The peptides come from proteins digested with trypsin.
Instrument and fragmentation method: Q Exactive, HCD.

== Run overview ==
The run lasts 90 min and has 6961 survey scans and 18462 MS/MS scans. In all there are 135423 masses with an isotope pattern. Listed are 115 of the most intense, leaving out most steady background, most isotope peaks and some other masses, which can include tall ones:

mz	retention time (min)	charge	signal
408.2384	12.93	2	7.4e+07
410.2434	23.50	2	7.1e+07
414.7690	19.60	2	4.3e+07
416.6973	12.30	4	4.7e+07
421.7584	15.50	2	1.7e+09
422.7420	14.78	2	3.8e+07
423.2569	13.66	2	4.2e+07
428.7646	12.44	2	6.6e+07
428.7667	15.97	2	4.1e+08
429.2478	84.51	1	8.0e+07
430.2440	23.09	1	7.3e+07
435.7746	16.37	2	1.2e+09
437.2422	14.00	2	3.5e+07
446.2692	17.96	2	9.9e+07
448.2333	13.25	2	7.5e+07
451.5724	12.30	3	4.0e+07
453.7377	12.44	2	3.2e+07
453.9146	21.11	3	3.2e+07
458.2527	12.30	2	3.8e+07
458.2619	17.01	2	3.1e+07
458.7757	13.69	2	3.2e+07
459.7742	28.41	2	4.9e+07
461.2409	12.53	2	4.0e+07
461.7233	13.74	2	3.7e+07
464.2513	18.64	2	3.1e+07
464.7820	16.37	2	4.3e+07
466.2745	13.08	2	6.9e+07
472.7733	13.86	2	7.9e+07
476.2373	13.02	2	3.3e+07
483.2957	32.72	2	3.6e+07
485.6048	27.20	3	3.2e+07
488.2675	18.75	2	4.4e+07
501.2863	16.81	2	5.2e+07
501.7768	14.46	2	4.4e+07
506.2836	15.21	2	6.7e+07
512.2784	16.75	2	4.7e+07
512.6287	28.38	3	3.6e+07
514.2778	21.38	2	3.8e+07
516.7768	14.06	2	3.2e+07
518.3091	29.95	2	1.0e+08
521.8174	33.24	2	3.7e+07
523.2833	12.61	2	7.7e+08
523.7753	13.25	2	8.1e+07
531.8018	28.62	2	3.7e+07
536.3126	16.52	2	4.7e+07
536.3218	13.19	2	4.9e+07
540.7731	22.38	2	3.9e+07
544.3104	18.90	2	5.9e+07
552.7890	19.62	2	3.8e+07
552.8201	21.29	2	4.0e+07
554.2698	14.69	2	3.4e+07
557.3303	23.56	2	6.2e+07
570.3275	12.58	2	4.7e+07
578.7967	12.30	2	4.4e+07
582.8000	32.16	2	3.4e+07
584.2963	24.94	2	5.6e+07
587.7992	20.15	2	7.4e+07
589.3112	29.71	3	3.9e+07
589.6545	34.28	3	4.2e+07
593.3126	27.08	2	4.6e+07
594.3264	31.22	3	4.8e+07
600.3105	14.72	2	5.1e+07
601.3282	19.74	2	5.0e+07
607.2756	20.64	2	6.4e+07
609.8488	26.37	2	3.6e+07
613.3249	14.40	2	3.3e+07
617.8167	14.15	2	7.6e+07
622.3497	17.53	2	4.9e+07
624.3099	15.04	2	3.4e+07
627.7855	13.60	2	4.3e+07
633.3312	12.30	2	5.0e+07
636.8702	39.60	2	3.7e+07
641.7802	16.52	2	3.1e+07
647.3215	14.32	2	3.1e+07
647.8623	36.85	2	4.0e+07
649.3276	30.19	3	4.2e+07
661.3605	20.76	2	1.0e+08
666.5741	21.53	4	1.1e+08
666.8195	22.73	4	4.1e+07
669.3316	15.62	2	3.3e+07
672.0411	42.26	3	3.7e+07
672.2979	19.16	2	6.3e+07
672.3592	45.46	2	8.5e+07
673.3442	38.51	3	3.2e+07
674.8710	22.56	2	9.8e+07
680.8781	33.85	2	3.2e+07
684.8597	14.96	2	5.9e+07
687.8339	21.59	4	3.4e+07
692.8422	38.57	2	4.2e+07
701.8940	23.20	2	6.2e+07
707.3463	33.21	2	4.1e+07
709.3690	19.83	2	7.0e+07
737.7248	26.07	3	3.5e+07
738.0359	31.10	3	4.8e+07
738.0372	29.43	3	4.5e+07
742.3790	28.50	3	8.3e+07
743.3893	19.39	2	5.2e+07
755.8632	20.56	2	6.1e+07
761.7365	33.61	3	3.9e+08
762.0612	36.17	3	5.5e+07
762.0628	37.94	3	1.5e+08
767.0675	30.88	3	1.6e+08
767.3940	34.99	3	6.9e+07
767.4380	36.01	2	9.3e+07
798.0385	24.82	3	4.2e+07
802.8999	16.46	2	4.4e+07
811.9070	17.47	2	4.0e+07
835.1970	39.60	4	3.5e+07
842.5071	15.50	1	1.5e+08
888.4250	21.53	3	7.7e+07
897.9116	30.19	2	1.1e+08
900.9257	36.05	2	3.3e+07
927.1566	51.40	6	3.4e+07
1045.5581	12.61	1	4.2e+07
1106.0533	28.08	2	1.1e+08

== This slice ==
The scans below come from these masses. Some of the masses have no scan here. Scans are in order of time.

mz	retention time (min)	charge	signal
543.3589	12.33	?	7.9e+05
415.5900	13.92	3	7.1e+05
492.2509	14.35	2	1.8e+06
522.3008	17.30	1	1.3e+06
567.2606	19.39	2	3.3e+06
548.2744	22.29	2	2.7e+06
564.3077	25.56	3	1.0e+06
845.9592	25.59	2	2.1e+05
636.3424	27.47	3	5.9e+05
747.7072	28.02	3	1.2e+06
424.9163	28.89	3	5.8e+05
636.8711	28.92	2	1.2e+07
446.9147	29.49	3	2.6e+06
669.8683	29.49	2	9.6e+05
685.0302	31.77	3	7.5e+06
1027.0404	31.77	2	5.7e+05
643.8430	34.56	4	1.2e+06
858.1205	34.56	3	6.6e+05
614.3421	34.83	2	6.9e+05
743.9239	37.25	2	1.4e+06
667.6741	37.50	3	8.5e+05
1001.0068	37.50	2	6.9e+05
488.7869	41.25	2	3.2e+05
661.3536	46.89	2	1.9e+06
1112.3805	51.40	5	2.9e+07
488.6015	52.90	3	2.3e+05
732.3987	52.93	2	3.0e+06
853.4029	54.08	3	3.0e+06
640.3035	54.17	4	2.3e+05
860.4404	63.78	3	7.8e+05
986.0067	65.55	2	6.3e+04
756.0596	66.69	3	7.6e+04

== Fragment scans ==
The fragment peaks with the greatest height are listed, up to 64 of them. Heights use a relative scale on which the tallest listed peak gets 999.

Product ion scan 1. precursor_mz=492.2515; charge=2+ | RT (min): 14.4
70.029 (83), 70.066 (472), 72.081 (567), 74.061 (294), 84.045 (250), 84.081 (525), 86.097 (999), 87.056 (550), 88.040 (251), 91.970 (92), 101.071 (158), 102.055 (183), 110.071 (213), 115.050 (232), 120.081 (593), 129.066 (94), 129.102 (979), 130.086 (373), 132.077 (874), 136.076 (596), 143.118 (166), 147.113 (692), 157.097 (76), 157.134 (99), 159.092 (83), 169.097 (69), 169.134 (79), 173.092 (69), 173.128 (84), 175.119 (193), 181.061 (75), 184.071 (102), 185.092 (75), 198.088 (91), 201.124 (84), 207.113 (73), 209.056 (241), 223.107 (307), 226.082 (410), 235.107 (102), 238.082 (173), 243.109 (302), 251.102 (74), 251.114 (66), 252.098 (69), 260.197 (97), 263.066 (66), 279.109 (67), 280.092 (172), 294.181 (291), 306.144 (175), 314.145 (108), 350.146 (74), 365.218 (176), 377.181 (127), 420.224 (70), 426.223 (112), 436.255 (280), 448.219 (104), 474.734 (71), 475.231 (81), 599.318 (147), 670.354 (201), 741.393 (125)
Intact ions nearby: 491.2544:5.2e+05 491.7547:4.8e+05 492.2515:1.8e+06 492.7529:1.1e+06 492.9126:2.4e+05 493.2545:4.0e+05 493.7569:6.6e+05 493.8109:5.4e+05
Putative peptide: NQAAYAAFK
How sure: high, 99%
Peaks accounted for: {"129.102": "y1-H2O", "147.113": "y1", "136.076": "immonium Y", "120.081": "immonium F", "87.056": "a1", "84.081": "immonium K-NH3", "226.082": "b2-NH3", "130.086": "y1-NH3", "243.109": "b2", "294.181": "y2", "436.255": "y4", "84.045": "immonium Q-NH3", "670.354": "y6", "365.218": "y3", "306.144": "internal-AAY", "101.071": "immonium Q", "599.318": "y5", "377.181": "internal-AAYA", "741.393": "y7", "314.145": "b3"}

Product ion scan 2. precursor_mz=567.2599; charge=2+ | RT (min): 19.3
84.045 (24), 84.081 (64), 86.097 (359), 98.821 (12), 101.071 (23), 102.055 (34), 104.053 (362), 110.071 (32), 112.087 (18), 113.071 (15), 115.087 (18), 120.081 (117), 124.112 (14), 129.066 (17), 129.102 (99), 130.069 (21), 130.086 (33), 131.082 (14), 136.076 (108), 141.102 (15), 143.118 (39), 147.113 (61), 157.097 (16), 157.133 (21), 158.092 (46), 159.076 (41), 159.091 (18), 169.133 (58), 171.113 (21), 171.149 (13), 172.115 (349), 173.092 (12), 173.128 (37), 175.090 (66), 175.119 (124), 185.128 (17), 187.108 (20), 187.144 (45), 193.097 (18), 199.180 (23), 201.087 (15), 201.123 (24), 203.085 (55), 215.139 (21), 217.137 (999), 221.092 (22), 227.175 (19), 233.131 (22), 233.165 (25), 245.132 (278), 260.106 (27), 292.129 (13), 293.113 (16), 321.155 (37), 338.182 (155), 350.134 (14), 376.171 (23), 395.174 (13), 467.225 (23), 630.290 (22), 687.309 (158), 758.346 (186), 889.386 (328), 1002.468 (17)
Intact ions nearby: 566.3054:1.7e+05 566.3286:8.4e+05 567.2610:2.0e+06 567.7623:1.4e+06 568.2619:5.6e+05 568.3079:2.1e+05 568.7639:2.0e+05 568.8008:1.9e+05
Putative peptide: MIMAGYEYR
How sure: high, 99%
Peaks accounted for: {"217.137": "a2", "104.053": "immonium M", "86.097": "immonium L/I", "889.386": "y7", "245.132": "b2", "758.346": "y6", "687.309": "y5", "338.182": "y2", "175.119": "y1", "136.076": "immonium Y", "175.090": "internal-MA-CO", "203.085": "internal-MA", "158.092": "y1-NH3", "321.155": "y2-NH3", "102.055": "immonium E", "260.106": "internal-MAG", "84.045": "immonium E-H2O", "467.225": "y3", "101.071": "internal-AG-CO", "376.171": "b3", "221.092": "internal-GY", "630.290": "y4", "193.097": "internal-GY-CO", "112.087": "immonium R-NH3", "129.066": "internal-AG", "1002.468": "y8", "293.113": "internal-YE", "350.134": "internal-GYE", "292.129": "internal-AGY"}

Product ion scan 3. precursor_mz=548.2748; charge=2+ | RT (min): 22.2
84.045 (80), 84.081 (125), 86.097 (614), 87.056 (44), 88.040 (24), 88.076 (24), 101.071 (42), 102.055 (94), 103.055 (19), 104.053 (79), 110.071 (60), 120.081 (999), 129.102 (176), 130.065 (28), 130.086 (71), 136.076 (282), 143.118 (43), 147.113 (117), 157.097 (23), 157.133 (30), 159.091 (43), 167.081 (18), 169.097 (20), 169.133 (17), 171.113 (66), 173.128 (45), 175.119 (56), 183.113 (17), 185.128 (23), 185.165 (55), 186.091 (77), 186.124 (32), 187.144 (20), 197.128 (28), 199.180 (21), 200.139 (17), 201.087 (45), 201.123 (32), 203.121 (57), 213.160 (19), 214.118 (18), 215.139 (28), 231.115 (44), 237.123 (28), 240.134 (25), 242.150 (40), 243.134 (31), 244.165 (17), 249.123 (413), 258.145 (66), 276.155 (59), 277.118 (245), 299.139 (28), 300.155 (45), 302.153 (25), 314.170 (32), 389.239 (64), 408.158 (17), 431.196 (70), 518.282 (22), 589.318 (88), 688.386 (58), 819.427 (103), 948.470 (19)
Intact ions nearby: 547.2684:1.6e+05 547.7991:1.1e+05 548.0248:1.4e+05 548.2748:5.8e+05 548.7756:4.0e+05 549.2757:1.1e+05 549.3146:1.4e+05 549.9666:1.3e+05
Putative peptide: FEMVAEIEK
How sure: high, 99%
Peaks accounted for: {"120.081": "immonium F", "86.097": "immonium L/I", "249.123": "a2", "277.118": "b2", "129.102": "y1-H2O", "84.081": "immonium K-NH3", "147.113": "y1", "819.427": "y7", "102.055": "immonium E", "589.318": "y5", "84.045": "immonium E-H2O", "104.053": "immonium M", "130.086": "y1-NH3", "431.196": "internal-EMVA", "171.113": "internal-VA", "258.145": "y2-H2O", "389.239": "y3", "276.155": "y2", "688.386": "y6", "203.121": "internal-MV-CO", "201.087": "internal-AE", "300.155": "internal-VAE", "231.115": "internal-MV", "143.118": "internal-VA-CO", "314.170": "internal-AEI", "243.134": "internal-EI", "215.139": "internal-EI-CO", "302.153": "internal-MVA", "518.282": "y4", "948.470": "y8", "408.158": "b3"}

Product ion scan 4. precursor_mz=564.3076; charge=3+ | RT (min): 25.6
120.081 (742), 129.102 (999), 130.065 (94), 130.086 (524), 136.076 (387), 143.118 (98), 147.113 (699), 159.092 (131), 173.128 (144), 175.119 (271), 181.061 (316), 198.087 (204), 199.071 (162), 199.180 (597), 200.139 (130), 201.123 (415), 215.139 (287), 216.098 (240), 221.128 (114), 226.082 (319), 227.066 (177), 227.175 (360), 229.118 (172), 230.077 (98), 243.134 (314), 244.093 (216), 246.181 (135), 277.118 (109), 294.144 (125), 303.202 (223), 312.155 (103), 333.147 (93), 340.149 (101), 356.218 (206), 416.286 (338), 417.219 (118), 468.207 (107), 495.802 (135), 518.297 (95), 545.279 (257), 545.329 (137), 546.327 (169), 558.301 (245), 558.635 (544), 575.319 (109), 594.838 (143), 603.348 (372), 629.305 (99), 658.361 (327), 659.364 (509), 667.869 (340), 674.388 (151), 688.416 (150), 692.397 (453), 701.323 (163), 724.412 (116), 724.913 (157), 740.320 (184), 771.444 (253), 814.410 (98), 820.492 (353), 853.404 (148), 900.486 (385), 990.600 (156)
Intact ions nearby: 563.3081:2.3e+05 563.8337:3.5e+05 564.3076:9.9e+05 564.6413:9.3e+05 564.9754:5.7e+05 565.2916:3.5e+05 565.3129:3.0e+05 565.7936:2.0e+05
Putative peptide: QDLENTGIKFELGVK
How sure: high, 99%
Peaks accounted for: {"129.102": "y1-H2O", "120.081": "immonium F", "147.113": "y1", "130.086": "y1-NH3", "692.397": "y6", "201.123": "internal-DL-CO", "603.348": "y11 2+", "820.492": "y7", "667.869": "y12 2+", "416.286": "y4", "226.082": "b2-H2O", "243.134": "internal-LE", "215.139": "internal-LE-CO", "558.301": "parent-H2O 3+", "216.098": "a2", "303.202": "y3", "244.093": "b2", "740.320": "b7-H2O", "227.066": "b2-NH3", "229.118": "internal-DL", "546.327": "y10 2+", "724.913": "y13 2+ 13C", "990.600": "y9", "674.388": "y6-H2O", "853.404": "b8-H2O", "594.838": "y11-NH3 2+", "545.329": "y5", "246.181": "y2", "495.802": "y9 2+", "724.412": "y13 2+", "277.118": "internal-FE", "468.207": "b4-H2O", "340.149": "b3-NH3", "629.305": "b11-H2O 2+", "518.297": "internal-IKFE"}

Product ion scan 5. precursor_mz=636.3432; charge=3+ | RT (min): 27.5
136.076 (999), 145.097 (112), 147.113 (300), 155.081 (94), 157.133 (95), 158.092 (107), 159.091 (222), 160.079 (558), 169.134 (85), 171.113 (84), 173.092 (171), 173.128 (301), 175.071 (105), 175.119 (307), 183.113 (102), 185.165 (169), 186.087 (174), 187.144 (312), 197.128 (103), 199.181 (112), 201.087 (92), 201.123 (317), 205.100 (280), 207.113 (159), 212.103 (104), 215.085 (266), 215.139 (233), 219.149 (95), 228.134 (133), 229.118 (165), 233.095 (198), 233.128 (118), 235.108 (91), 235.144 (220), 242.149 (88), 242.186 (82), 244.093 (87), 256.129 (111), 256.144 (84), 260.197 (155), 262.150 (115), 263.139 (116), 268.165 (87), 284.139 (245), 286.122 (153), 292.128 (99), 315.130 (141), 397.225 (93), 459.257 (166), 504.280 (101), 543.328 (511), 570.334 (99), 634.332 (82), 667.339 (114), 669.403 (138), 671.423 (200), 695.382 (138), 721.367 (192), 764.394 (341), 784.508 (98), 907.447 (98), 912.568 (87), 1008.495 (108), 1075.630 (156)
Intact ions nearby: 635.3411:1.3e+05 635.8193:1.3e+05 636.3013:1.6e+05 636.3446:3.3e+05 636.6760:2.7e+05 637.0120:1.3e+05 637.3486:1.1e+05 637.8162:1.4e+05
Putative peptide: MTATINAEYQIKPWLK
How sure: high, 99%
Peaks accounted for: {"136.076": "immonium Y", "543.328": "y4", "147.113": "y1", "205.100": "a2", "215.085": "b2-H2O", "159.091": "immonium W", "671.423": "y5", "233.095": "b2", "1075.630": "y8", "260.197": "y2", "286.122": "b3-H2O", "315.130": "internal-NAE", "695.382": "y11 2+", "784.508": "y6", "397.225": "internal-PWL", "912.568": "y7", "242.186": "y2-H2O"}

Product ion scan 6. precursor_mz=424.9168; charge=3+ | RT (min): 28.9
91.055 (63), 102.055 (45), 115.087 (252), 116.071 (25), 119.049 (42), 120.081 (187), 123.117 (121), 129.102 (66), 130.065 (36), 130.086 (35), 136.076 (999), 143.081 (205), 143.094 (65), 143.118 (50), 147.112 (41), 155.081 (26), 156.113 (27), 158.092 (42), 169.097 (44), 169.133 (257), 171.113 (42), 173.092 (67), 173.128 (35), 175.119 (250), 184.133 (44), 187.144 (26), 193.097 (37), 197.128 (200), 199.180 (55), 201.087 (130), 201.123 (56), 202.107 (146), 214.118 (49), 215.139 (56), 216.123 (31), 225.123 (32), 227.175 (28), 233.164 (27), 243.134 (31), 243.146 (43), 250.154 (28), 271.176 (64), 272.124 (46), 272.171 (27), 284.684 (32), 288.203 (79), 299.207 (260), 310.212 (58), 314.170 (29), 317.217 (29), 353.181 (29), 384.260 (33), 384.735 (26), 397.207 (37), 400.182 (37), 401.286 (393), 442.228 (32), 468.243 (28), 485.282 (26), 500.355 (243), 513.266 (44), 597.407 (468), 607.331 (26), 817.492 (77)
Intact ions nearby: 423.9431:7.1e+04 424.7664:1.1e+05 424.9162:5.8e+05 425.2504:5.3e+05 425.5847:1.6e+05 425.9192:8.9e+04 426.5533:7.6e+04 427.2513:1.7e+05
Putative peptide: AAAELGYPVIIR
How sure: high, 99%
Peaks accounted for: {"136.076": "immonium Y", "597.407": "y5", "401.286": "y3", "299.207": "y5 2+", "169.133": "internal-PV-CO", "115.087": "a2", "175.119": "y1", "500.355": "y4", "143.081": "b2", "197.128": "internal-PV", "201.087": "internal-AE", "288.203": "y2", "817.492": "y7", "173.092": "internal-AE-CO", "271.176": "y2-NH3", "310.212": "internal-PVI", "215.139": "internal-EL-CO", "199.180": "internal-II-CO", "143.118": "internal-LG-CO", "214.118": "b3", "272.124": "internal-AAE", "102.055": "immonium E", "513.266": "b6", "171.113": "internal-LG", "158.092": "y1-NH3", "384.260": "y3-NH3", "225.123": "internal-EL-H2O", "243.134": "internal-EL", "314.170": "internal-AEL", "227.175": "internal-II"}

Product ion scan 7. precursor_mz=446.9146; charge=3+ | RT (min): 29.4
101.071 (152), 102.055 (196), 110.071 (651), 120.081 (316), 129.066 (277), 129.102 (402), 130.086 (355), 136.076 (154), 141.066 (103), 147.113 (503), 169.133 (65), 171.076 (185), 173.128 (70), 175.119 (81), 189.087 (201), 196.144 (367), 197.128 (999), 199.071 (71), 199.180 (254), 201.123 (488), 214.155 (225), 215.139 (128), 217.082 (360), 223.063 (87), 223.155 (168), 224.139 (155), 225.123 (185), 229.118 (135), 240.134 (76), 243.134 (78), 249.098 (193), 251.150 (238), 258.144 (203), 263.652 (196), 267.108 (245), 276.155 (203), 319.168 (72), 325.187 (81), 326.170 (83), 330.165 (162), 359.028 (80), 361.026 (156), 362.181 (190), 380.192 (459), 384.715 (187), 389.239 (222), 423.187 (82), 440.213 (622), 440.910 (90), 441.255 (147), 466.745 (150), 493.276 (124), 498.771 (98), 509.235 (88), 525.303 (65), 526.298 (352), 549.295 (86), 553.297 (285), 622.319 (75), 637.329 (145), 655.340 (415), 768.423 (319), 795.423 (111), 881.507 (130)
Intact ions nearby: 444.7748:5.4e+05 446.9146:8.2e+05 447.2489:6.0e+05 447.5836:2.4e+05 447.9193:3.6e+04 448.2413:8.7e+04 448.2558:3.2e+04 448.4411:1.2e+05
Putative peptide: QLTDLLEHIEK
How sure: high, 99%
Peaks accounted for: {"197.128": "internal-LT-H2O", "110.071": "immonium H", "440.213": "b4-H2O", "147.113": "y1", "201.123": "internal-DL-CO", "380.192": "internal-LEH", "655.340": "y5", "129.102": "y1-H2O", "217.082": "internal-TD", "130.086": "y1-NH3", "526.298": "y4", "768.423": "y6", "553.297": "b5-H2O", "267.108": "internal-EH", "251.150": "internal-HI", "214.155": "a2", "389.239": "y3", "258.144": "y2-H2O", "276.155": "y2", "189.087": "internal-TD-CO", "263.652": "y4 2+", "102.055": "immonium E", "249.098": "internal-EH-H2O", "362.181": "internal-LEH-H2O", "384.715": "y6 2+", "225.123": "b2-NH3", "223.155": "internal-HI-CO", "330.165": "internal-LTD", "224.139": "b2-H2O", "101.071": "a1", "466.745": "b8-H2O 2+", "441.255": "y7 2+", "637.329": "y5-H2O", "229.118": "internal-DL", "881.507": "y7", "215.139": "internal-LT", "493.276": "internal-LLEH", "795.423": "b7-H2O", "498.771": "y8 2+", "440.910": "parent-H2O 3+", "509.235": "internal-EHIE", "549.295": "y9 2+", "326.170": "b3-NH3", "325.187": "b3-H2O", "243.134": "internal-LE", "319.168": "y5-H2O 2+", "199.071": "internal-TD-H2O"}

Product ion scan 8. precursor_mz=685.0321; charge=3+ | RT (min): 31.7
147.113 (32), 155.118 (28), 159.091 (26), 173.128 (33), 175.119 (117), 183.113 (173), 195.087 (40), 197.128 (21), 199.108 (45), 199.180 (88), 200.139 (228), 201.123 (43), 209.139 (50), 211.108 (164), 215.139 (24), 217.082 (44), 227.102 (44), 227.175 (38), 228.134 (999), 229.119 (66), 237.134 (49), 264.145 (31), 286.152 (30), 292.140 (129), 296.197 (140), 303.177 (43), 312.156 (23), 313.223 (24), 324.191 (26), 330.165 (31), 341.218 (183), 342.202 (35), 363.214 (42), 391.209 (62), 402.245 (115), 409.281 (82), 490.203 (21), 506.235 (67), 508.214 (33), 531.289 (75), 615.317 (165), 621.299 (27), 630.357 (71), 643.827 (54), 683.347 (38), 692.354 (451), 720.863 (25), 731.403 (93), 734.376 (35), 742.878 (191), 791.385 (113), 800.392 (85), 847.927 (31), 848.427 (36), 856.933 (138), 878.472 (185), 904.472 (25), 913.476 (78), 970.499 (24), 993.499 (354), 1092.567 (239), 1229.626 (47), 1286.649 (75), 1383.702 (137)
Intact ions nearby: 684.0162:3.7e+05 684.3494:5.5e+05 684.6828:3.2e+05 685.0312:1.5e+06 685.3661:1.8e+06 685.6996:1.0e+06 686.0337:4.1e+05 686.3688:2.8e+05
Putative peptide: INIIDTPGHVDFTVEVQR
How sure: high, 99%
Peaks accounted for: {"228.134": "b2", "692.354": "y12 2+", "993.499": "y8", "1092.567": "y9", "200.139": "a2", "742.878": "y13 2+", "878.472": "y7", "341.218": "b3", "183.113": "internal-TV-H2O", "615.317": "y10 2+", "211.108": "b2-NH3", "856.933": "y15 2+", "1383.702": "y12", "292.140": "internal-PGH", "175.119": "y1", "402.245": "y3", "791.385": "y14-H2O 2+", "731.403": "y6", "199.180": "internal-II-CO", "800.392": "y14 2+", "913.476": "y16 2+", "1286.649": "y11", "531.289": "y4", "630.357": "y5", "506.235": "internal-PGHVD", "229.119": "internal-ID", "391.209": "internal-PGHV", "643.827": "y11 2+", "209.139": "internal-HV-CO", "237.134": "internal-HV", "1229.626": "y10", "199.108": "internal-TP", "217.082": "internal-DT", "303.177": "y2", "201.123": "internal-TV", "195.087": "internal-GH", "683.347": "y12-H2O 2+", "227.175": "internal-II", "848.427": "y15-NH3 2+", "342.202": "internal-IID", "173.128": "internal-TV-CO", "330.165": "internal-IDT", "847.927": "y15-H2O 2+", "286.152": "y2-NH3", "324.191": "b3-NH3", "904.472": "y16-H2O 2+", "313.223": "a3", "970.499": "y17 2+", "312.156": "internal-IDT-H2O"}

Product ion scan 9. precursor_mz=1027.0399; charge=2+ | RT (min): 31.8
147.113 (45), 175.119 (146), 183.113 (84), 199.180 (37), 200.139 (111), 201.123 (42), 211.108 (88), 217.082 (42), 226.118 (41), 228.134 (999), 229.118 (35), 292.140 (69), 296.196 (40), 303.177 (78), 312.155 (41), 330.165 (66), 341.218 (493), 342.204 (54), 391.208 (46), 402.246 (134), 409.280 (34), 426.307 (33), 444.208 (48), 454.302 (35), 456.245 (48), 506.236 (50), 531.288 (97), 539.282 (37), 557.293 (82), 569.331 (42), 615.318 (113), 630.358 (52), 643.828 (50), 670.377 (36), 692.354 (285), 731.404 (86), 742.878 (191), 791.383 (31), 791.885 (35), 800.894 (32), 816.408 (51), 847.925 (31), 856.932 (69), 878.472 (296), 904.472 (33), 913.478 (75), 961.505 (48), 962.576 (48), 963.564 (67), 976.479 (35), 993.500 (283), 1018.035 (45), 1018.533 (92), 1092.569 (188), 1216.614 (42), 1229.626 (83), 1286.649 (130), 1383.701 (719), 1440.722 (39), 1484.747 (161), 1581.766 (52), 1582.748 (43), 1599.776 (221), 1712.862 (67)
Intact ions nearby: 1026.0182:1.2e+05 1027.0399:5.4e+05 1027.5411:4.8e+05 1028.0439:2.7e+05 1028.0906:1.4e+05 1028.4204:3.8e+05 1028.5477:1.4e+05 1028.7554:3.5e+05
The same neutral mass as scan 8, in a different charge state and at about the same time. Shared peaks include scan 8's y10 2+, y11, y11 2+, y12, y12 2+, y13 2+, y15 2+ and y16 2+.
Putative peptide: INIIDTPGHVDFTVEVQR
How sure: high, 99%
Peaks accounted for: {"228.134": "b2", "1383.701": "y12", "341.218": "b3", "878.472": "y7", "692.354": "y12 2+", "993.500": "y8", "1599.776": "y14", "742.878": "y13 2+", "1092.569": "y9", "1484.747": "y13", "175.119": "y1", "402.246": "y3", "1286.649": "y11", "615.318": "y10 2+", "200.139": "a2", "531.288": "y4", "1018.533": "parent-NH3 2+", "211.108": "b2-NH3", "731.404": "y6", "183.113": "internal-TV-H2O", "1229.626": "y10", "303.177": "y2", "913.478": "y16 2+", "856.932": "y15 2+", "292.140": "internal-PGH", "1712.862": "y15", "330.165": "internal-IDT", "342.204": "internal-IID", "630.358": "y5", "1581.766": "y14-H2O", "643.828": "y11 2+", "506.236": "internal-PGHVD", "961.505": "b9", "456.245": "internal-NIID", "391.208": "internal-PGHV", "1018.035": "parent-H2O 2+", "1582.748": "y14-NH3", "217.082": "internal-DT", "569.331": "b5", "201.123": "internal-TV", "312.155": "internal-IDT-H2O", "670.377": "b6", "454.302": "b4", "976.479": "y8-NH3", "791.885": "y14-NH3 2+", "229.118": "internal-ID", "426.307": "a4", "904.472": "y16-H2O 2+", "791.383": "y14-H2O 2+", "847.925": "y15-H2O 2+"}

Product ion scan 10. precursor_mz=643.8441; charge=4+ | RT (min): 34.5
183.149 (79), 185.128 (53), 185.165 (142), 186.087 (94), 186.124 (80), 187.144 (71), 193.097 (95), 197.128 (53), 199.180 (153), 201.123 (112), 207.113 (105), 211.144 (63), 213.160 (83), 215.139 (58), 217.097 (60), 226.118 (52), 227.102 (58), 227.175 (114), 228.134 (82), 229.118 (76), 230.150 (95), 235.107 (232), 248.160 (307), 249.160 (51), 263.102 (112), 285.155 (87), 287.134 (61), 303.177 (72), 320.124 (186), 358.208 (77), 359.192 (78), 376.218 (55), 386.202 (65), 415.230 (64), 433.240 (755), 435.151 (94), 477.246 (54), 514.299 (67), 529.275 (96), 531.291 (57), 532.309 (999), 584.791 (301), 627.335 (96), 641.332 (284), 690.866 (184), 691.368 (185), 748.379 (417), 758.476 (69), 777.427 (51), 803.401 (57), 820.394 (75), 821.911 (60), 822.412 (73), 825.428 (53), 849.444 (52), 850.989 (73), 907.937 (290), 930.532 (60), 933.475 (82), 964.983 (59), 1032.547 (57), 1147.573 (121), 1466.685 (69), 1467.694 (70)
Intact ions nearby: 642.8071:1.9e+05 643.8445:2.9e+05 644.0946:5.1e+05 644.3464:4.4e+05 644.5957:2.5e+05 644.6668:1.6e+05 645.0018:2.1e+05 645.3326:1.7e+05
Putative peptide: GYKPELHSQQLVDFGDLLVGQTK
How sure: high, 99%
Peaks accounted for: {"532.309": "y5", "433.240": "y4", "748.379": "b13 2+", "248.160": "y2", "584.791": "b10 2+", "907.937": "b16 2+", "641.332": "b11 2+", "235.107": "internal-DF-CO", "320.124": "internal-DFG", "691.368": "b12 2+ 13C", "690.866": "b12 2+", "199.180": "internal-LL-CO", "185.165": "internal-LV-CO", "227.175": "internal-LL", "263.102": "internal-DF", "201.123": "internal-DL-CO", "193.097": "a2", "230.150": "y2-H2O", "435.151": "internal-DFGD", "186.087": "internal-GQ", "285.155": "internal-VGQ", "213.160": "internal-LV", "359.192": "y3-NH3", "358.208": "y3-H2O", "229.118": "internal-DL", "822.412": "b14 2+ 13C", "758.476": "y7", "514.299": "y5-H2O", "386.202": "internal-VGQT", "415.230": "y4-H2O", "287.134": "internal-GQT", "821.911": "b14 2+", "930.532": "y9", "227.102": "internal-PE", "376.218": "y3", "477.246": "internal-PELH", "825.428": "b7"}

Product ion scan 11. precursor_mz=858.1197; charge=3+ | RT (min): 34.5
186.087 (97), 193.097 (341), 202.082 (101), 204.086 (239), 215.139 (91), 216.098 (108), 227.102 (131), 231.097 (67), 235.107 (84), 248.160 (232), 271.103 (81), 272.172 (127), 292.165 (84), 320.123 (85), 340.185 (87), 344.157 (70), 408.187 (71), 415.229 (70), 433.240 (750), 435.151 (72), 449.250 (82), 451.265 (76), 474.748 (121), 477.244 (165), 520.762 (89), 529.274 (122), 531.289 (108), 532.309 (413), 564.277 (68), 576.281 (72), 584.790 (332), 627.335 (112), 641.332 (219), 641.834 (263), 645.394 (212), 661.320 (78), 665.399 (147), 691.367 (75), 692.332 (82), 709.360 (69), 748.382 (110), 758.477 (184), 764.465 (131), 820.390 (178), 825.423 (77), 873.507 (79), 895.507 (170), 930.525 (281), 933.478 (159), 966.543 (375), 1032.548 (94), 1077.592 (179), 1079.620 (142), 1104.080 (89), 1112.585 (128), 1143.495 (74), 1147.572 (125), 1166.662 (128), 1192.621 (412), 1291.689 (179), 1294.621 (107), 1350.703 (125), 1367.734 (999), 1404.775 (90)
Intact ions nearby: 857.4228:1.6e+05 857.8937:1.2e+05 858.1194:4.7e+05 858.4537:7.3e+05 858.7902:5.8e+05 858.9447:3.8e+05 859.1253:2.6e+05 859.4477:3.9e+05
Same neutral mass as scan 10, in a different charge state and at about the same time. The peaks in common include scan 10's b10 2+, b11 2+, b13 2+, y2, y4, y5, y7 and y9.
Putative peptide: GYKPELHSQQLVDFGDLLVGQTK
How sure: high, 99%
Peaks accounted for: {"433.240": "y4", "532.309": "y5", "1192.621": "y11", "193.097": "a2", "584.790": "b10 2+", "930.525": "y9", "641.834": "b11 2+ 13C", "248.160": "y2", "641.332": "b11 2+", "645.394": "y6", "758.477": "y7", "1077.592": "y10", "1291.689": "y12", "477.244": "internal-PELH", "227.102": "internal-PE", "1112.585": "y20 2+", "748.382": "b13 2+", "216.098": "internal-SQ", "186.087": "internal-GQ", "1404.775": "y13", "520.762": "b9 2+", "1104.080": "y20-NH3 2+", "340.185": "internal-PEL", "320.123": "internal-DFG", "292.165": "internal-YK", "692.332": "internal-PELHSQ", "873.507": "y8", "825.423": "b7", "435.151": "internal-DFGD", "576.281": "b10-NH3 2+", "415.229": "y4-H2O", "344.157": "internal-SQQ", "564.277": "internal-PELHS"}

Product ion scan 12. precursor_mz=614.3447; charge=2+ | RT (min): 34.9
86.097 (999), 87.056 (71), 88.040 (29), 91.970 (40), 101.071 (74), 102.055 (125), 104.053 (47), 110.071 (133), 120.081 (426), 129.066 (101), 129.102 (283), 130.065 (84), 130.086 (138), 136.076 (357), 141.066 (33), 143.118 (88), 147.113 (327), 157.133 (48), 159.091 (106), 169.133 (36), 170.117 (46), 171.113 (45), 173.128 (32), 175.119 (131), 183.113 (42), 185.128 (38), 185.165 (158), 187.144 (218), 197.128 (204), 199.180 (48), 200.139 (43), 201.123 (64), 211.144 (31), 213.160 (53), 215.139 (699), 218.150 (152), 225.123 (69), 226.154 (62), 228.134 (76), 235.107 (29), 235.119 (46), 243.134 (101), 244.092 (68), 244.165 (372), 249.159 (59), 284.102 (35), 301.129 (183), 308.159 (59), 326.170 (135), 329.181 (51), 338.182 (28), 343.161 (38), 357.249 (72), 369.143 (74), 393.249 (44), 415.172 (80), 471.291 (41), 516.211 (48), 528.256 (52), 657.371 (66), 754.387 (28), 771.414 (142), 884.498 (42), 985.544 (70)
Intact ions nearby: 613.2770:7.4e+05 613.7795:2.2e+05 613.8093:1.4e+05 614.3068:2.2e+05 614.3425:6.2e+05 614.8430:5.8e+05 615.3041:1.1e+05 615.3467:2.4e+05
Putative peptide: EITLNWNLPK
How sure: fairly high, 90%
Peaks accounted for: {"86.097": "immonium L/I", "215.139": "a2", "244.165": "y2", "147.113": "y1", "129.102": "y1-H2O", "301.129": "internal-NW", "771.414": "y6", "130.086": "y1-NH3", "326.170": "b3-H2O", "102.055": "a1", "159.091": "immonium W", "243.134": "b2", "415.172": "internal-NWN", "228.134": "internal-LN", "357.249": "y3", "87.056": "immonium N", "985.544": "y8", "225.123": "b2-H2O", "657.371": "y5", "226.154": "y2-H2O", "528.256": "internal-LNWN", "329.181": "internal-TLN", "200.139": "internal-LN-CO", "884.498": "y7", "471.291": "y4", "211.144": "internal-LP", "754.387": "y6-NH3"}

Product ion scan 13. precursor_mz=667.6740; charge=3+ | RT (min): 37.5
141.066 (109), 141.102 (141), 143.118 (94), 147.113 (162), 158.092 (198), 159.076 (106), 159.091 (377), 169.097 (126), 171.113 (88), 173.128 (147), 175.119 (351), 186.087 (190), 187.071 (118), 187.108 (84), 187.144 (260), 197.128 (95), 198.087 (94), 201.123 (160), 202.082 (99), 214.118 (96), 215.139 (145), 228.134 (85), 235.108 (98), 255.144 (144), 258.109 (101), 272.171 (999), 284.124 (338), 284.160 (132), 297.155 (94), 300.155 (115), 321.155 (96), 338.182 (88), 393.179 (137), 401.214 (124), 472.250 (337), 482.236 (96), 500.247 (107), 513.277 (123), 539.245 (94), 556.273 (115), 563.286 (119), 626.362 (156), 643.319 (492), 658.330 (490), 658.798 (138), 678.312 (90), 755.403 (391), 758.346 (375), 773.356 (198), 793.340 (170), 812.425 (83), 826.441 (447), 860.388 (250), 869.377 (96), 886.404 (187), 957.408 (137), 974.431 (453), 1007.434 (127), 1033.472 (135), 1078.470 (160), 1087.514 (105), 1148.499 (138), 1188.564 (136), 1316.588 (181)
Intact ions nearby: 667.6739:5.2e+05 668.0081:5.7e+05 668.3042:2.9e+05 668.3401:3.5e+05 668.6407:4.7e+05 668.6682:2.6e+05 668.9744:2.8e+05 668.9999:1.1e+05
Putative peptide: ASQGGVISITINSDWAEPR
How sure: high, 99%
Peaks accounted for: {"272.171": "y2", "658.330": "y5", "974.431": "y8", "159.091": "immonium W", "175.119": "y1", "472.250": "y4", "187.144": "internal-IT-CO", "860.388": "y7", "158.092": "y1-NH3", "773.356": "y6", "186.087": "internal-QG", "201.123": "internal-IS", "173.128": "internal-IS-CO", "215.139": "internal-IT", "255.144": "y2-NH3", "957.408": "y8-NH3", "1188.564": "y10", "401.214": "y3", "141.066": "b2-H2O", "500.247": "b6", "159.076": "b2", "1087.514": "y9", "202.082": "internal-NS", "214.118": "internal-GGV", "321.155": "y5-NH3 2+", "482.236": "b6-H2O", "197.128": "internal-IT-H2O", "228.134": "internal-IN"}

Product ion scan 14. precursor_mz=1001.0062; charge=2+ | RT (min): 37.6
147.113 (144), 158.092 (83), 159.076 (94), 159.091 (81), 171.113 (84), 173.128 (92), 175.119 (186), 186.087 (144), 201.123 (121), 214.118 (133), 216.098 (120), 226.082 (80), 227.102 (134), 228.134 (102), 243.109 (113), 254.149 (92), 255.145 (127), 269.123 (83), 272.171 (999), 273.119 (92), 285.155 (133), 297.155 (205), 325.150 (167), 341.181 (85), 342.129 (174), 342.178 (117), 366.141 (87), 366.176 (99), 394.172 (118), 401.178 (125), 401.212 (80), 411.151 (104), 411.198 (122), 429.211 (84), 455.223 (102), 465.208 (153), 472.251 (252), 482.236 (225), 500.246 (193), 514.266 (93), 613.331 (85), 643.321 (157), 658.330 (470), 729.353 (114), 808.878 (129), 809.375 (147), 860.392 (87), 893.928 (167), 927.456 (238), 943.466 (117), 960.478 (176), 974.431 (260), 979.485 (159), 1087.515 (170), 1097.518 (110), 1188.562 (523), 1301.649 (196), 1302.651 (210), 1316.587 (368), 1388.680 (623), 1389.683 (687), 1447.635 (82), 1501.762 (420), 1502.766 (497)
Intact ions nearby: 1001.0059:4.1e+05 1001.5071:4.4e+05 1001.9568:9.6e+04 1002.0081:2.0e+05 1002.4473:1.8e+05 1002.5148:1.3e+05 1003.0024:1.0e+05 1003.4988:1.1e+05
The same neutral mass as scan 13, at another charge and at about the same time. The peaks in common include scan 13's y2, y3, y4, y5, y7, y8, y9 and y10.
Putative peptide: ASQGGVISITINSDWAEPR
How sure: high, 99%
Peaks accounted for: {"272.171": "y2", "1389.683": "y12 13C", "1388.680": "y12", "1188.562": "y10", "1502.766": "y13 13C", "658.330": "y5", "1501.762": "y13", "974.431": "y8", "472.251": "y4", "482.236": "b6-H2O", "1302.651": "y11 13C", "1301.649": "y11", "500.246": "b6", "175.119": "y1", "1087.515": "y9", "186.087": "internal-QG", "227.102": "internal-EP", "214.118": "internal-GGV", "255.145": "y2-NH3", "401.178": "b5", "201.123": "internal-IS", "216.098": "internal-SQ", "342.178": "internal-QGGV", "243.109": "internal-QGG", "228.134": "internal-IN", "455.223": "y4-NH3", "159.076": "b2", "173.128": "internal-IS-CO", "273.119": "internal-SQG", "860.392": "y7", "613.331": "b7", "269.123": "b3-H2O", "158.092": "y1-NH3", "159.091": "immonium W", "401.212": "y3"}

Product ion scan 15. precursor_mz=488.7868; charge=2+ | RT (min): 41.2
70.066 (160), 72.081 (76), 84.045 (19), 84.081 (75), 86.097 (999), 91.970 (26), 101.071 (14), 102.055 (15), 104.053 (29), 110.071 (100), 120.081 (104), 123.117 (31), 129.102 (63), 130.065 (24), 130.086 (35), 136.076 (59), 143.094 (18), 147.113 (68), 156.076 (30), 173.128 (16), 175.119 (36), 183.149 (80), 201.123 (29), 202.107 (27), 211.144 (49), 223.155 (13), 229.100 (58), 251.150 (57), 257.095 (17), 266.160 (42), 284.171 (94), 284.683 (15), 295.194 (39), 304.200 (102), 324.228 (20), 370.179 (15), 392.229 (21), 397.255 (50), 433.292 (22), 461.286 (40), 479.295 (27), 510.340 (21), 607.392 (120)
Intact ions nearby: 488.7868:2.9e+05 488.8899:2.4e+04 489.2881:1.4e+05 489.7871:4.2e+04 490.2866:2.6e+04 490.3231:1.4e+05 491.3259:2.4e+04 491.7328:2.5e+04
Putative peptide: no confident match

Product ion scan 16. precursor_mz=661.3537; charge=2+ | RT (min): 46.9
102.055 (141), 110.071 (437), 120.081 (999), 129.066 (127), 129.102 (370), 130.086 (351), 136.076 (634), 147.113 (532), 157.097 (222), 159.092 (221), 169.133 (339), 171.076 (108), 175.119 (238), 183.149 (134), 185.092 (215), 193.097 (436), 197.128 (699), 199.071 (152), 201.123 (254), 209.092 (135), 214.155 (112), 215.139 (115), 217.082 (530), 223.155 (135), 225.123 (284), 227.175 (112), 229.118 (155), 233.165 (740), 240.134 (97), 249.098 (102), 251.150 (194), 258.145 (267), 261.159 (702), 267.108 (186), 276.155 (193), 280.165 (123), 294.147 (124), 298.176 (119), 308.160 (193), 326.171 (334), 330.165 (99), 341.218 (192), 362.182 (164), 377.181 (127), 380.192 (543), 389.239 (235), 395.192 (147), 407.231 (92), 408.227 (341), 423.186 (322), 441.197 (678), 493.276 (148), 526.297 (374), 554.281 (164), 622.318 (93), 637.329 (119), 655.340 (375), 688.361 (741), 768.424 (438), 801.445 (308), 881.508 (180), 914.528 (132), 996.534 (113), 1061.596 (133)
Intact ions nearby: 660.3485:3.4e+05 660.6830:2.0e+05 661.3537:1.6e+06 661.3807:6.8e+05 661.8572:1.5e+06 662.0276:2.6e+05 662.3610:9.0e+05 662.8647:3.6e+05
Against scan 7, the neutral mass is about 17.03 Da lighter. Recurring here: that scan's y1, y2, y3, y4, y5, y6 and y7.
Putative peptide: [Gln->pyro-Glu]-QLTDLLEHIEK
How sure: high, 99%
Peaks accounted for: {"197.128": "a2", "441.197": "b4", "380.192": "internal-LEH", "147.113": "y1", "768.424": "y6", "110.071": "immonium H", "655.340": "y5", "526.297": "y4", "129.102": "y1-H2O", "130.086": "y1-NH3", "326.171": "b3", "423.186": "b4-H2O", "225.123": "b2", "258.145": "y2-H2O", "389.239": "y3", "276.155": "y2", "308.160": "b3-H2O", "881.508": "y7", "554.281": "b5", "362.182": "internal-LEH-H2O", "493.276": "internal-LLEH", "102.055": "immonium E", "298.176": "a3", "637.329": "y5-H2O", "996.534": "y8", "330.165": "internal-LTD"}

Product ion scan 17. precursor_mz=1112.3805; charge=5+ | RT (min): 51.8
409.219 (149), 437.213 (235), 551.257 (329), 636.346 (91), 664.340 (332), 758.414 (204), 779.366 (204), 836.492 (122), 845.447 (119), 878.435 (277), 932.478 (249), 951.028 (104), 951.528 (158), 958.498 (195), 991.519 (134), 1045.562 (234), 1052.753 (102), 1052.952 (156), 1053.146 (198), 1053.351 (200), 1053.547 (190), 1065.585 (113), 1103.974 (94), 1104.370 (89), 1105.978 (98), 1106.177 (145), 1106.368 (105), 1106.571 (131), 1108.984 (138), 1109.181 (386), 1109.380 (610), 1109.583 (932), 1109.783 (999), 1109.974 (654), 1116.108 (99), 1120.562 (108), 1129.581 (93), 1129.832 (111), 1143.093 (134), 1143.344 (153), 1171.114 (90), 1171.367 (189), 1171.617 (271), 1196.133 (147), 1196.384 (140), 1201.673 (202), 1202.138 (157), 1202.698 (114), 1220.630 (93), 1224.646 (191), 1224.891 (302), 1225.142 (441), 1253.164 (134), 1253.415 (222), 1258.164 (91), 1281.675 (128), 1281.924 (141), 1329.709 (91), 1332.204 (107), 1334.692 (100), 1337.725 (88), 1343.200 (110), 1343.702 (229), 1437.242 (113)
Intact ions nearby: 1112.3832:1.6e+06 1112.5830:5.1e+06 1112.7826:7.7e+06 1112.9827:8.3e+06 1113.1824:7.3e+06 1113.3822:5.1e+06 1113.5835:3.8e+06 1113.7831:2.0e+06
Putative peptide: none found

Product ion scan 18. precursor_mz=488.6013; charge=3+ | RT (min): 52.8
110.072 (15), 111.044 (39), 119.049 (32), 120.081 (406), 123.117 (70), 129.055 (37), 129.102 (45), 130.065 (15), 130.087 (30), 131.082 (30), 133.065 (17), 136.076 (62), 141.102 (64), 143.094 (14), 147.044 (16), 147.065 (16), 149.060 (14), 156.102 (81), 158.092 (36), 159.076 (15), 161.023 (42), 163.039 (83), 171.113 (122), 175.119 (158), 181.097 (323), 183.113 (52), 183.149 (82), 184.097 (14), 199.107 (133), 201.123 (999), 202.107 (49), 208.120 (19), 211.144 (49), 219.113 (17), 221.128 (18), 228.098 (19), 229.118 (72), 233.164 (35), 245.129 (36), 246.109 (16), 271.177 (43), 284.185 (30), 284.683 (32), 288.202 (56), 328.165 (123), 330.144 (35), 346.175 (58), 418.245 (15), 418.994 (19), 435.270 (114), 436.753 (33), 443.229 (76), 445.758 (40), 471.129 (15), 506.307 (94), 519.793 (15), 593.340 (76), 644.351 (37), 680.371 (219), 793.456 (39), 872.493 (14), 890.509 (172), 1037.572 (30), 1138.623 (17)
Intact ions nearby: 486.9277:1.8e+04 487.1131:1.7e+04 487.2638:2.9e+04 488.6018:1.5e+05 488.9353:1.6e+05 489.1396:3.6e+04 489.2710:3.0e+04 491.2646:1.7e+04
Putative peptide: DIPTFPLSSAFIR
How sure: high, 99%
Peaks accounted for: {"201.123": "a2", "120.081": "immonium F", "181.097": "internal-PT-H2O", "680.371": "y6", "890.509": "y8", "175.119": "y1", "199.107": "internal-PT", "328.165": "internal-PTF-H2O", "171.113": "internal-PT-CO", "435.270": "y3", "506.307": "y4", "183.149": "internal-IP-CO", "443.229": "internal-PTFP", "593.340": "y5", "229.118": "b2", "346.175": "internal-PTF", "288.202": "y2", "211.144": "internal-IP", "271.177": "y2-NH3", "445.758": "y8 2+", "793.456": "y7", "158.092": "y1-NH3", "245.129": "internal-FP", "436.753": "y8-H2O 2+", "1037.572": "y9", "131.082": "internal-SA-CO", "228.098": "internal-SSA-H2O", "219.113": "internal-AF", "1138.623": "y10", "246.109": "internal-SSA", "418.245": "y3-NH3", "159.076": "internal-SA", "872.493": "y8-H2O"}

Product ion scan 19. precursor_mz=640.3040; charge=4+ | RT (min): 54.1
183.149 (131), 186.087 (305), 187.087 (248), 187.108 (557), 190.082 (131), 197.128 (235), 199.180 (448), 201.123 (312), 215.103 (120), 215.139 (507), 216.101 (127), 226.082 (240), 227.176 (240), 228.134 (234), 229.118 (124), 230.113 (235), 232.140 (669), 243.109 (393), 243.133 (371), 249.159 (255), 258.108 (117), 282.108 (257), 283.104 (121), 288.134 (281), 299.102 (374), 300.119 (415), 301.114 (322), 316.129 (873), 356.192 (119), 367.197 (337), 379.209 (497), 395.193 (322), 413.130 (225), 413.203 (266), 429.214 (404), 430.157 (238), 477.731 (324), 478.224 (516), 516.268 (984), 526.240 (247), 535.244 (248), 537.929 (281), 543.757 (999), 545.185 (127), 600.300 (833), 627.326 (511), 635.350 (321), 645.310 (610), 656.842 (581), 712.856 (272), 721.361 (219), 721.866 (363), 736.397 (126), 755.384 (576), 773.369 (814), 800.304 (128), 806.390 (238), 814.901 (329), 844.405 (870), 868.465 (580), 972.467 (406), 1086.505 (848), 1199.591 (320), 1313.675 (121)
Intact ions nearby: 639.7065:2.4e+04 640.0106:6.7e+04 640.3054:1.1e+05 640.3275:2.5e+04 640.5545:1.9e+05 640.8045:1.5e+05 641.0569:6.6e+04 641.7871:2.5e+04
Putative peptide: SVDGQEDSIWELLNQAQEHFGR
How sure: high, 99%
Peaks accounted for: {"543.757": "y9 2+", "516.268": "y4", "316.129": "internal-WE", "844.405": "y7", "1086.505": "y9", "600.300": "y10 2+", "773.369": "y6", "232.140": "y2", "645.310": "y5", "656.842": "y11 2+", "187.108": "b2", "478.224": "y8-NH3 2+", "215.139": "internal-EL-CO", "379.209": "y3", "199.180": "internal-LL-CO", "972.467": "y8", "429.214": "internal-IWE", "243.109": "internal-NQ", "243.133": "internal-EL", "721.866": "y12 2+ 13C", "477.731": "y8-H2O 2+", "301.114": "internal-DGQ", "1199.591": "y10", "201.123": "internal-SI", "186.087": "internal-GQ", "288.134": "internal-WE-CO", "712.856": "y12-NH3 2+", "535.244": "y9-NH3 2+", "227.176": "internal-LL", "430.157": "internal-DGQE", "230.113": "internal-QE-CO", "228.134": "internal-LN", "721.361": "y12 2+", "800.304": "b8-H2O", "215.103": "internal-VD", "356.192": "internal-LNQ", "258.108": "internal-QE"}

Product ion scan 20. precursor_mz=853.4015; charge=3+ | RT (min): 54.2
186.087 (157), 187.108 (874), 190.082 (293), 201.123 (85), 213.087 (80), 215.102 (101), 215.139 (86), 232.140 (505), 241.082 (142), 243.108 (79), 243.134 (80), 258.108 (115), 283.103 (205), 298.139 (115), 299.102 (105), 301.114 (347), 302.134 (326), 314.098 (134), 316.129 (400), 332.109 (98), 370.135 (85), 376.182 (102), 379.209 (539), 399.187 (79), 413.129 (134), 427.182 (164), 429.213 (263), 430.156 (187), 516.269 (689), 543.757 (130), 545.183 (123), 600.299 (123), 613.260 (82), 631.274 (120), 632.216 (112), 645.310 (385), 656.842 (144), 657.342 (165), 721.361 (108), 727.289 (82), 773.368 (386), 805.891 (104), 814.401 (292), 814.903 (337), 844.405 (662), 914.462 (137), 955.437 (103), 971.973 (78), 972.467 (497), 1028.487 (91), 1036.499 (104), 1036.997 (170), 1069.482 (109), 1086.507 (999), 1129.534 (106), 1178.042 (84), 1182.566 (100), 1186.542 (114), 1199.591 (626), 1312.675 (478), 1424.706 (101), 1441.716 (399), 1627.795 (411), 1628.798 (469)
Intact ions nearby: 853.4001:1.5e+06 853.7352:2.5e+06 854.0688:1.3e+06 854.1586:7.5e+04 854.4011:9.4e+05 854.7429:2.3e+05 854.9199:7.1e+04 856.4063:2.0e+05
Same neutral mass as scan 19, in a different charge state and at about the same time. Recurring here: that scan's y7, y8, y9, y9 2+, y10, y10 2+, y11 2+ and y12 2+.
Putative peptide: SVDGQEDSIWELLNQAQEHFGR
How sure: high, 99%
Peaks accounted for: {"1086.507": "y9", "187.108": "b2", "516.269": "y4", "844.405": "y7", "1199.591": "y10", "379.209": "y3", "232.140": "y2", "972.467": "y8", "1312.675": "y11", "1628.798": "y13 13C", "1627.795": "y13", "316.129": "internal-WE", "1441.716": "y12", "773.368": "y6", "645.310": "y5", "301.114": "internal-DGQ", "814.903": "y13 2+ 13C", "302.134": "b3", "814.401": "y13 2+", "429.213": "internal-IWE", "430.156": "internal-DGQE", "1036.997": "y17 2+ 13C", "657.342": "y11 2+ 13C", "186.087": "internal-GQ", "656.842": "y11 2+", "914.462": "y15 2+", "314.098": "internal-EDS-H2O", "543.757": "y9 2+", "600.299": "y10 2+", "258.108": "internal-QE", "1186.542": "y20 2+", "1069.482": "y9-NH3", "721.361": "y12 2+", "805.891": "y13-NH3 2+", "1036.499": "y17 2+", "955.437": "y8-NH3", "215.102": "internal-VD", "1182.566": "y10-NH3", "332.109": "internal-EDS", "215.139": "internal-EL-CO", "201.123": "internal-SI", "1178.042": "y20-NH3 2+", "243.134": "internal-EL", "243.108": "internal-NQ", "971.973": "y16 2+"}

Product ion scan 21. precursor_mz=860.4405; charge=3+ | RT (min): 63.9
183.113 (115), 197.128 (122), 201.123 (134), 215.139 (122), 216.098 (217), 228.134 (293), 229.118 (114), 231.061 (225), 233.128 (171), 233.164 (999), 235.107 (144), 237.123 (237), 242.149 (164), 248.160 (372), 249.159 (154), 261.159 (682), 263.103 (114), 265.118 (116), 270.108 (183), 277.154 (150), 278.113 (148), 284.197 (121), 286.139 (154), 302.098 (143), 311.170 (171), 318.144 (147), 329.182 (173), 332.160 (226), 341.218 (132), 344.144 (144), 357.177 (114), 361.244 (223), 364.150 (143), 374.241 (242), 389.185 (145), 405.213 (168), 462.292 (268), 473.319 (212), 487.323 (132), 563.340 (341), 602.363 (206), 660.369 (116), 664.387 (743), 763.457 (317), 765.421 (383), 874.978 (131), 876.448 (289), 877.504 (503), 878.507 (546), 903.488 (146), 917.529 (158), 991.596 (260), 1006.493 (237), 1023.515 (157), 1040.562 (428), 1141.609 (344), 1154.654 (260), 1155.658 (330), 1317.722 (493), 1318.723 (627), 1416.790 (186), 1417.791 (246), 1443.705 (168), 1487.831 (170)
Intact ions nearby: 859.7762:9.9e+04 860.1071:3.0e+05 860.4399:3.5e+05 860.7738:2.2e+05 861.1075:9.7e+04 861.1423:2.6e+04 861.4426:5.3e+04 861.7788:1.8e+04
Putative peptide: GILGADDMGPYAVYYILYEAVKR with an M+2 precursor
How sure: high, 99%
Peaks accounted for: {"1318.723": "y10 13C", "878.507": "y7", "1317.722": "y10", "765.421": "y6", "1155.658": "y9 13C", "1154.654": "y9", "991.596": "y8", "1417.791": "y11 13C", "473.319": "y4", "602.363": "y5", "1416.790": "y11", "1487.831": "y12", "341.218": "b4", "284.197": "b3"}

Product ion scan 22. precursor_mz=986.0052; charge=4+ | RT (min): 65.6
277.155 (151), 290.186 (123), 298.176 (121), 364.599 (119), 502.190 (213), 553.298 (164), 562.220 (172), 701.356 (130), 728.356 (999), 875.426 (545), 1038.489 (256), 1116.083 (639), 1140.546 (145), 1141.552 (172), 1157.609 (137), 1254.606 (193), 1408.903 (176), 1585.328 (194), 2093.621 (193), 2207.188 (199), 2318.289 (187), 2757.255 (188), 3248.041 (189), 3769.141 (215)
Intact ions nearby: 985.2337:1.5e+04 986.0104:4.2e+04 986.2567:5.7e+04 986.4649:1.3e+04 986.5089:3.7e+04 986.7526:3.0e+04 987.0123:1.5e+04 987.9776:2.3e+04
Putative peptide: DRDDILFYTLQEVTPGASDFFSLAGVNRPALQLDR with an M+1 precursor
How sure: low, 60%
Could also be: another sequence or form, low, 40%
Peaks accounted for: {"728.356": "b6", "1116.083": "y21 2+", "875.426": "b7", "1038.489": "b8", "502.190": "b4", "1157.609": "y22-H2O 2+", "298.176": "internal-VTP"}

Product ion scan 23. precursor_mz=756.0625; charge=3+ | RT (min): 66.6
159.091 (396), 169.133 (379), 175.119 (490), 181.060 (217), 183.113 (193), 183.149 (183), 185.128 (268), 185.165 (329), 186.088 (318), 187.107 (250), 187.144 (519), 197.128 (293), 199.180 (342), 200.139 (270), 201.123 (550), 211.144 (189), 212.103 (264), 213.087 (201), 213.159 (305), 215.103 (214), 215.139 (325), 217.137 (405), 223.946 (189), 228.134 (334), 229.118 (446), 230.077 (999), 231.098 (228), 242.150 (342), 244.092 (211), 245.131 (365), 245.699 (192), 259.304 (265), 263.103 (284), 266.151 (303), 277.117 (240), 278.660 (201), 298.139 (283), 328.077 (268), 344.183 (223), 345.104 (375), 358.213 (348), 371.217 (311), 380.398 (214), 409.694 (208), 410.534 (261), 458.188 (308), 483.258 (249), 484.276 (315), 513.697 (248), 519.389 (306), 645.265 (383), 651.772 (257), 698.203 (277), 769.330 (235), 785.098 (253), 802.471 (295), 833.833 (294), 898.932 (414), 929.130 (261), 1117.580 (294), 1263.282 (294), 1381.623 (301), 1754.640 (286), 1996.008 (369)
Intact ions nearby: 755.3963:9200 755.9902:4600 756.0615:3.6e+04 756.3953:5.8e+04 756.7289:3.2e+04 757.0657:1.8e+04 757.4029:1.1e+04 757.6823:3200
Putative peptide: no confident match

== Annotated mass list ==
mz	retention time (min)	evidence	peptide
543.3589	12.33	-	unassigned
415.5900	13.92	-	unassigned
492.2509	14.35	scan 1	NQAAYAAFK
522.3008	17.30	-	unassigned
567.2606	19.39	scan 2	MIMAGYEYR
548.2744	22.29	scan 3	FEMVAEIEK
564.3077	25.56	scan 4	QDLENTGIKFELGVK
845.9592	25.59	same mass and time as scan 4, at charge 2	QDLENTGIKFELGVK
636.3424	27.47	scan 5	MTATINAEYQIKPWLK
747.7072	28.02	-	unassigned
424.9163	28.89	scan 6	AAAELGYPVIIR
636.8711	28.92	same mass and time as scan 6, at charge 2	AAAELGYPVIIR
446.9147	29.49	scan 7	QLTDLLEHIEK
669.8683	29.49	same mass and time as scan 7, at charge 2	QLTDLLEHIEK
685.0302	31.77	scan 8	INIIDTPGHVDFTVEVQR
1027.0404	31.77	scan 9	INIIDTPGHVDFTVEVQR
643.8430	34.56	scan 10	GYKPELHSQQLVDFGDLLVGQTK
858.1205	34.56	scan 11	GYKPELHSQQLVDFGDLLVGQTK
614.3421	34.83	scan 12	EITLNWNLPK
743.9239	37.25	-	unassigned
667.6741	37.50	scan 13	ASQGGVISITINSDWAEPR
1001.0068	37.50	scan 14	ASQGGVISITINSDWAEPR
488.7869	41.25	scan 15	unassigned
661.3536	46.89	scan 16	[Gln->pyro-Glu]-QLTDLLEHIEK
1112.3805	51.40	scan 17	unassigned
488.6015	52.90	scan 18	DIPTFPLSSAFIR
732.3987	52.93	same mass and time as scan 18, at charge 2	DIPTFPLSSAFIR
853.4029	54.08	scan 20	SVDGQEDSIWELLNQAQEHFGR
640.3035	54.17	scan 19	SVDGQEDSIWELLNQAQEHFGR
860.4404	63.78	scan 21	GILGADDMGPYAVYYILYEAVKR with an M+2 precursor
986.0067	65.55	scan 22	DRDDILFYTLQEVTPGASDFFSLAGVNRPALQLDR with an M+1 precursor (uncertain)
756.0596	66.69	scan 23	unassigned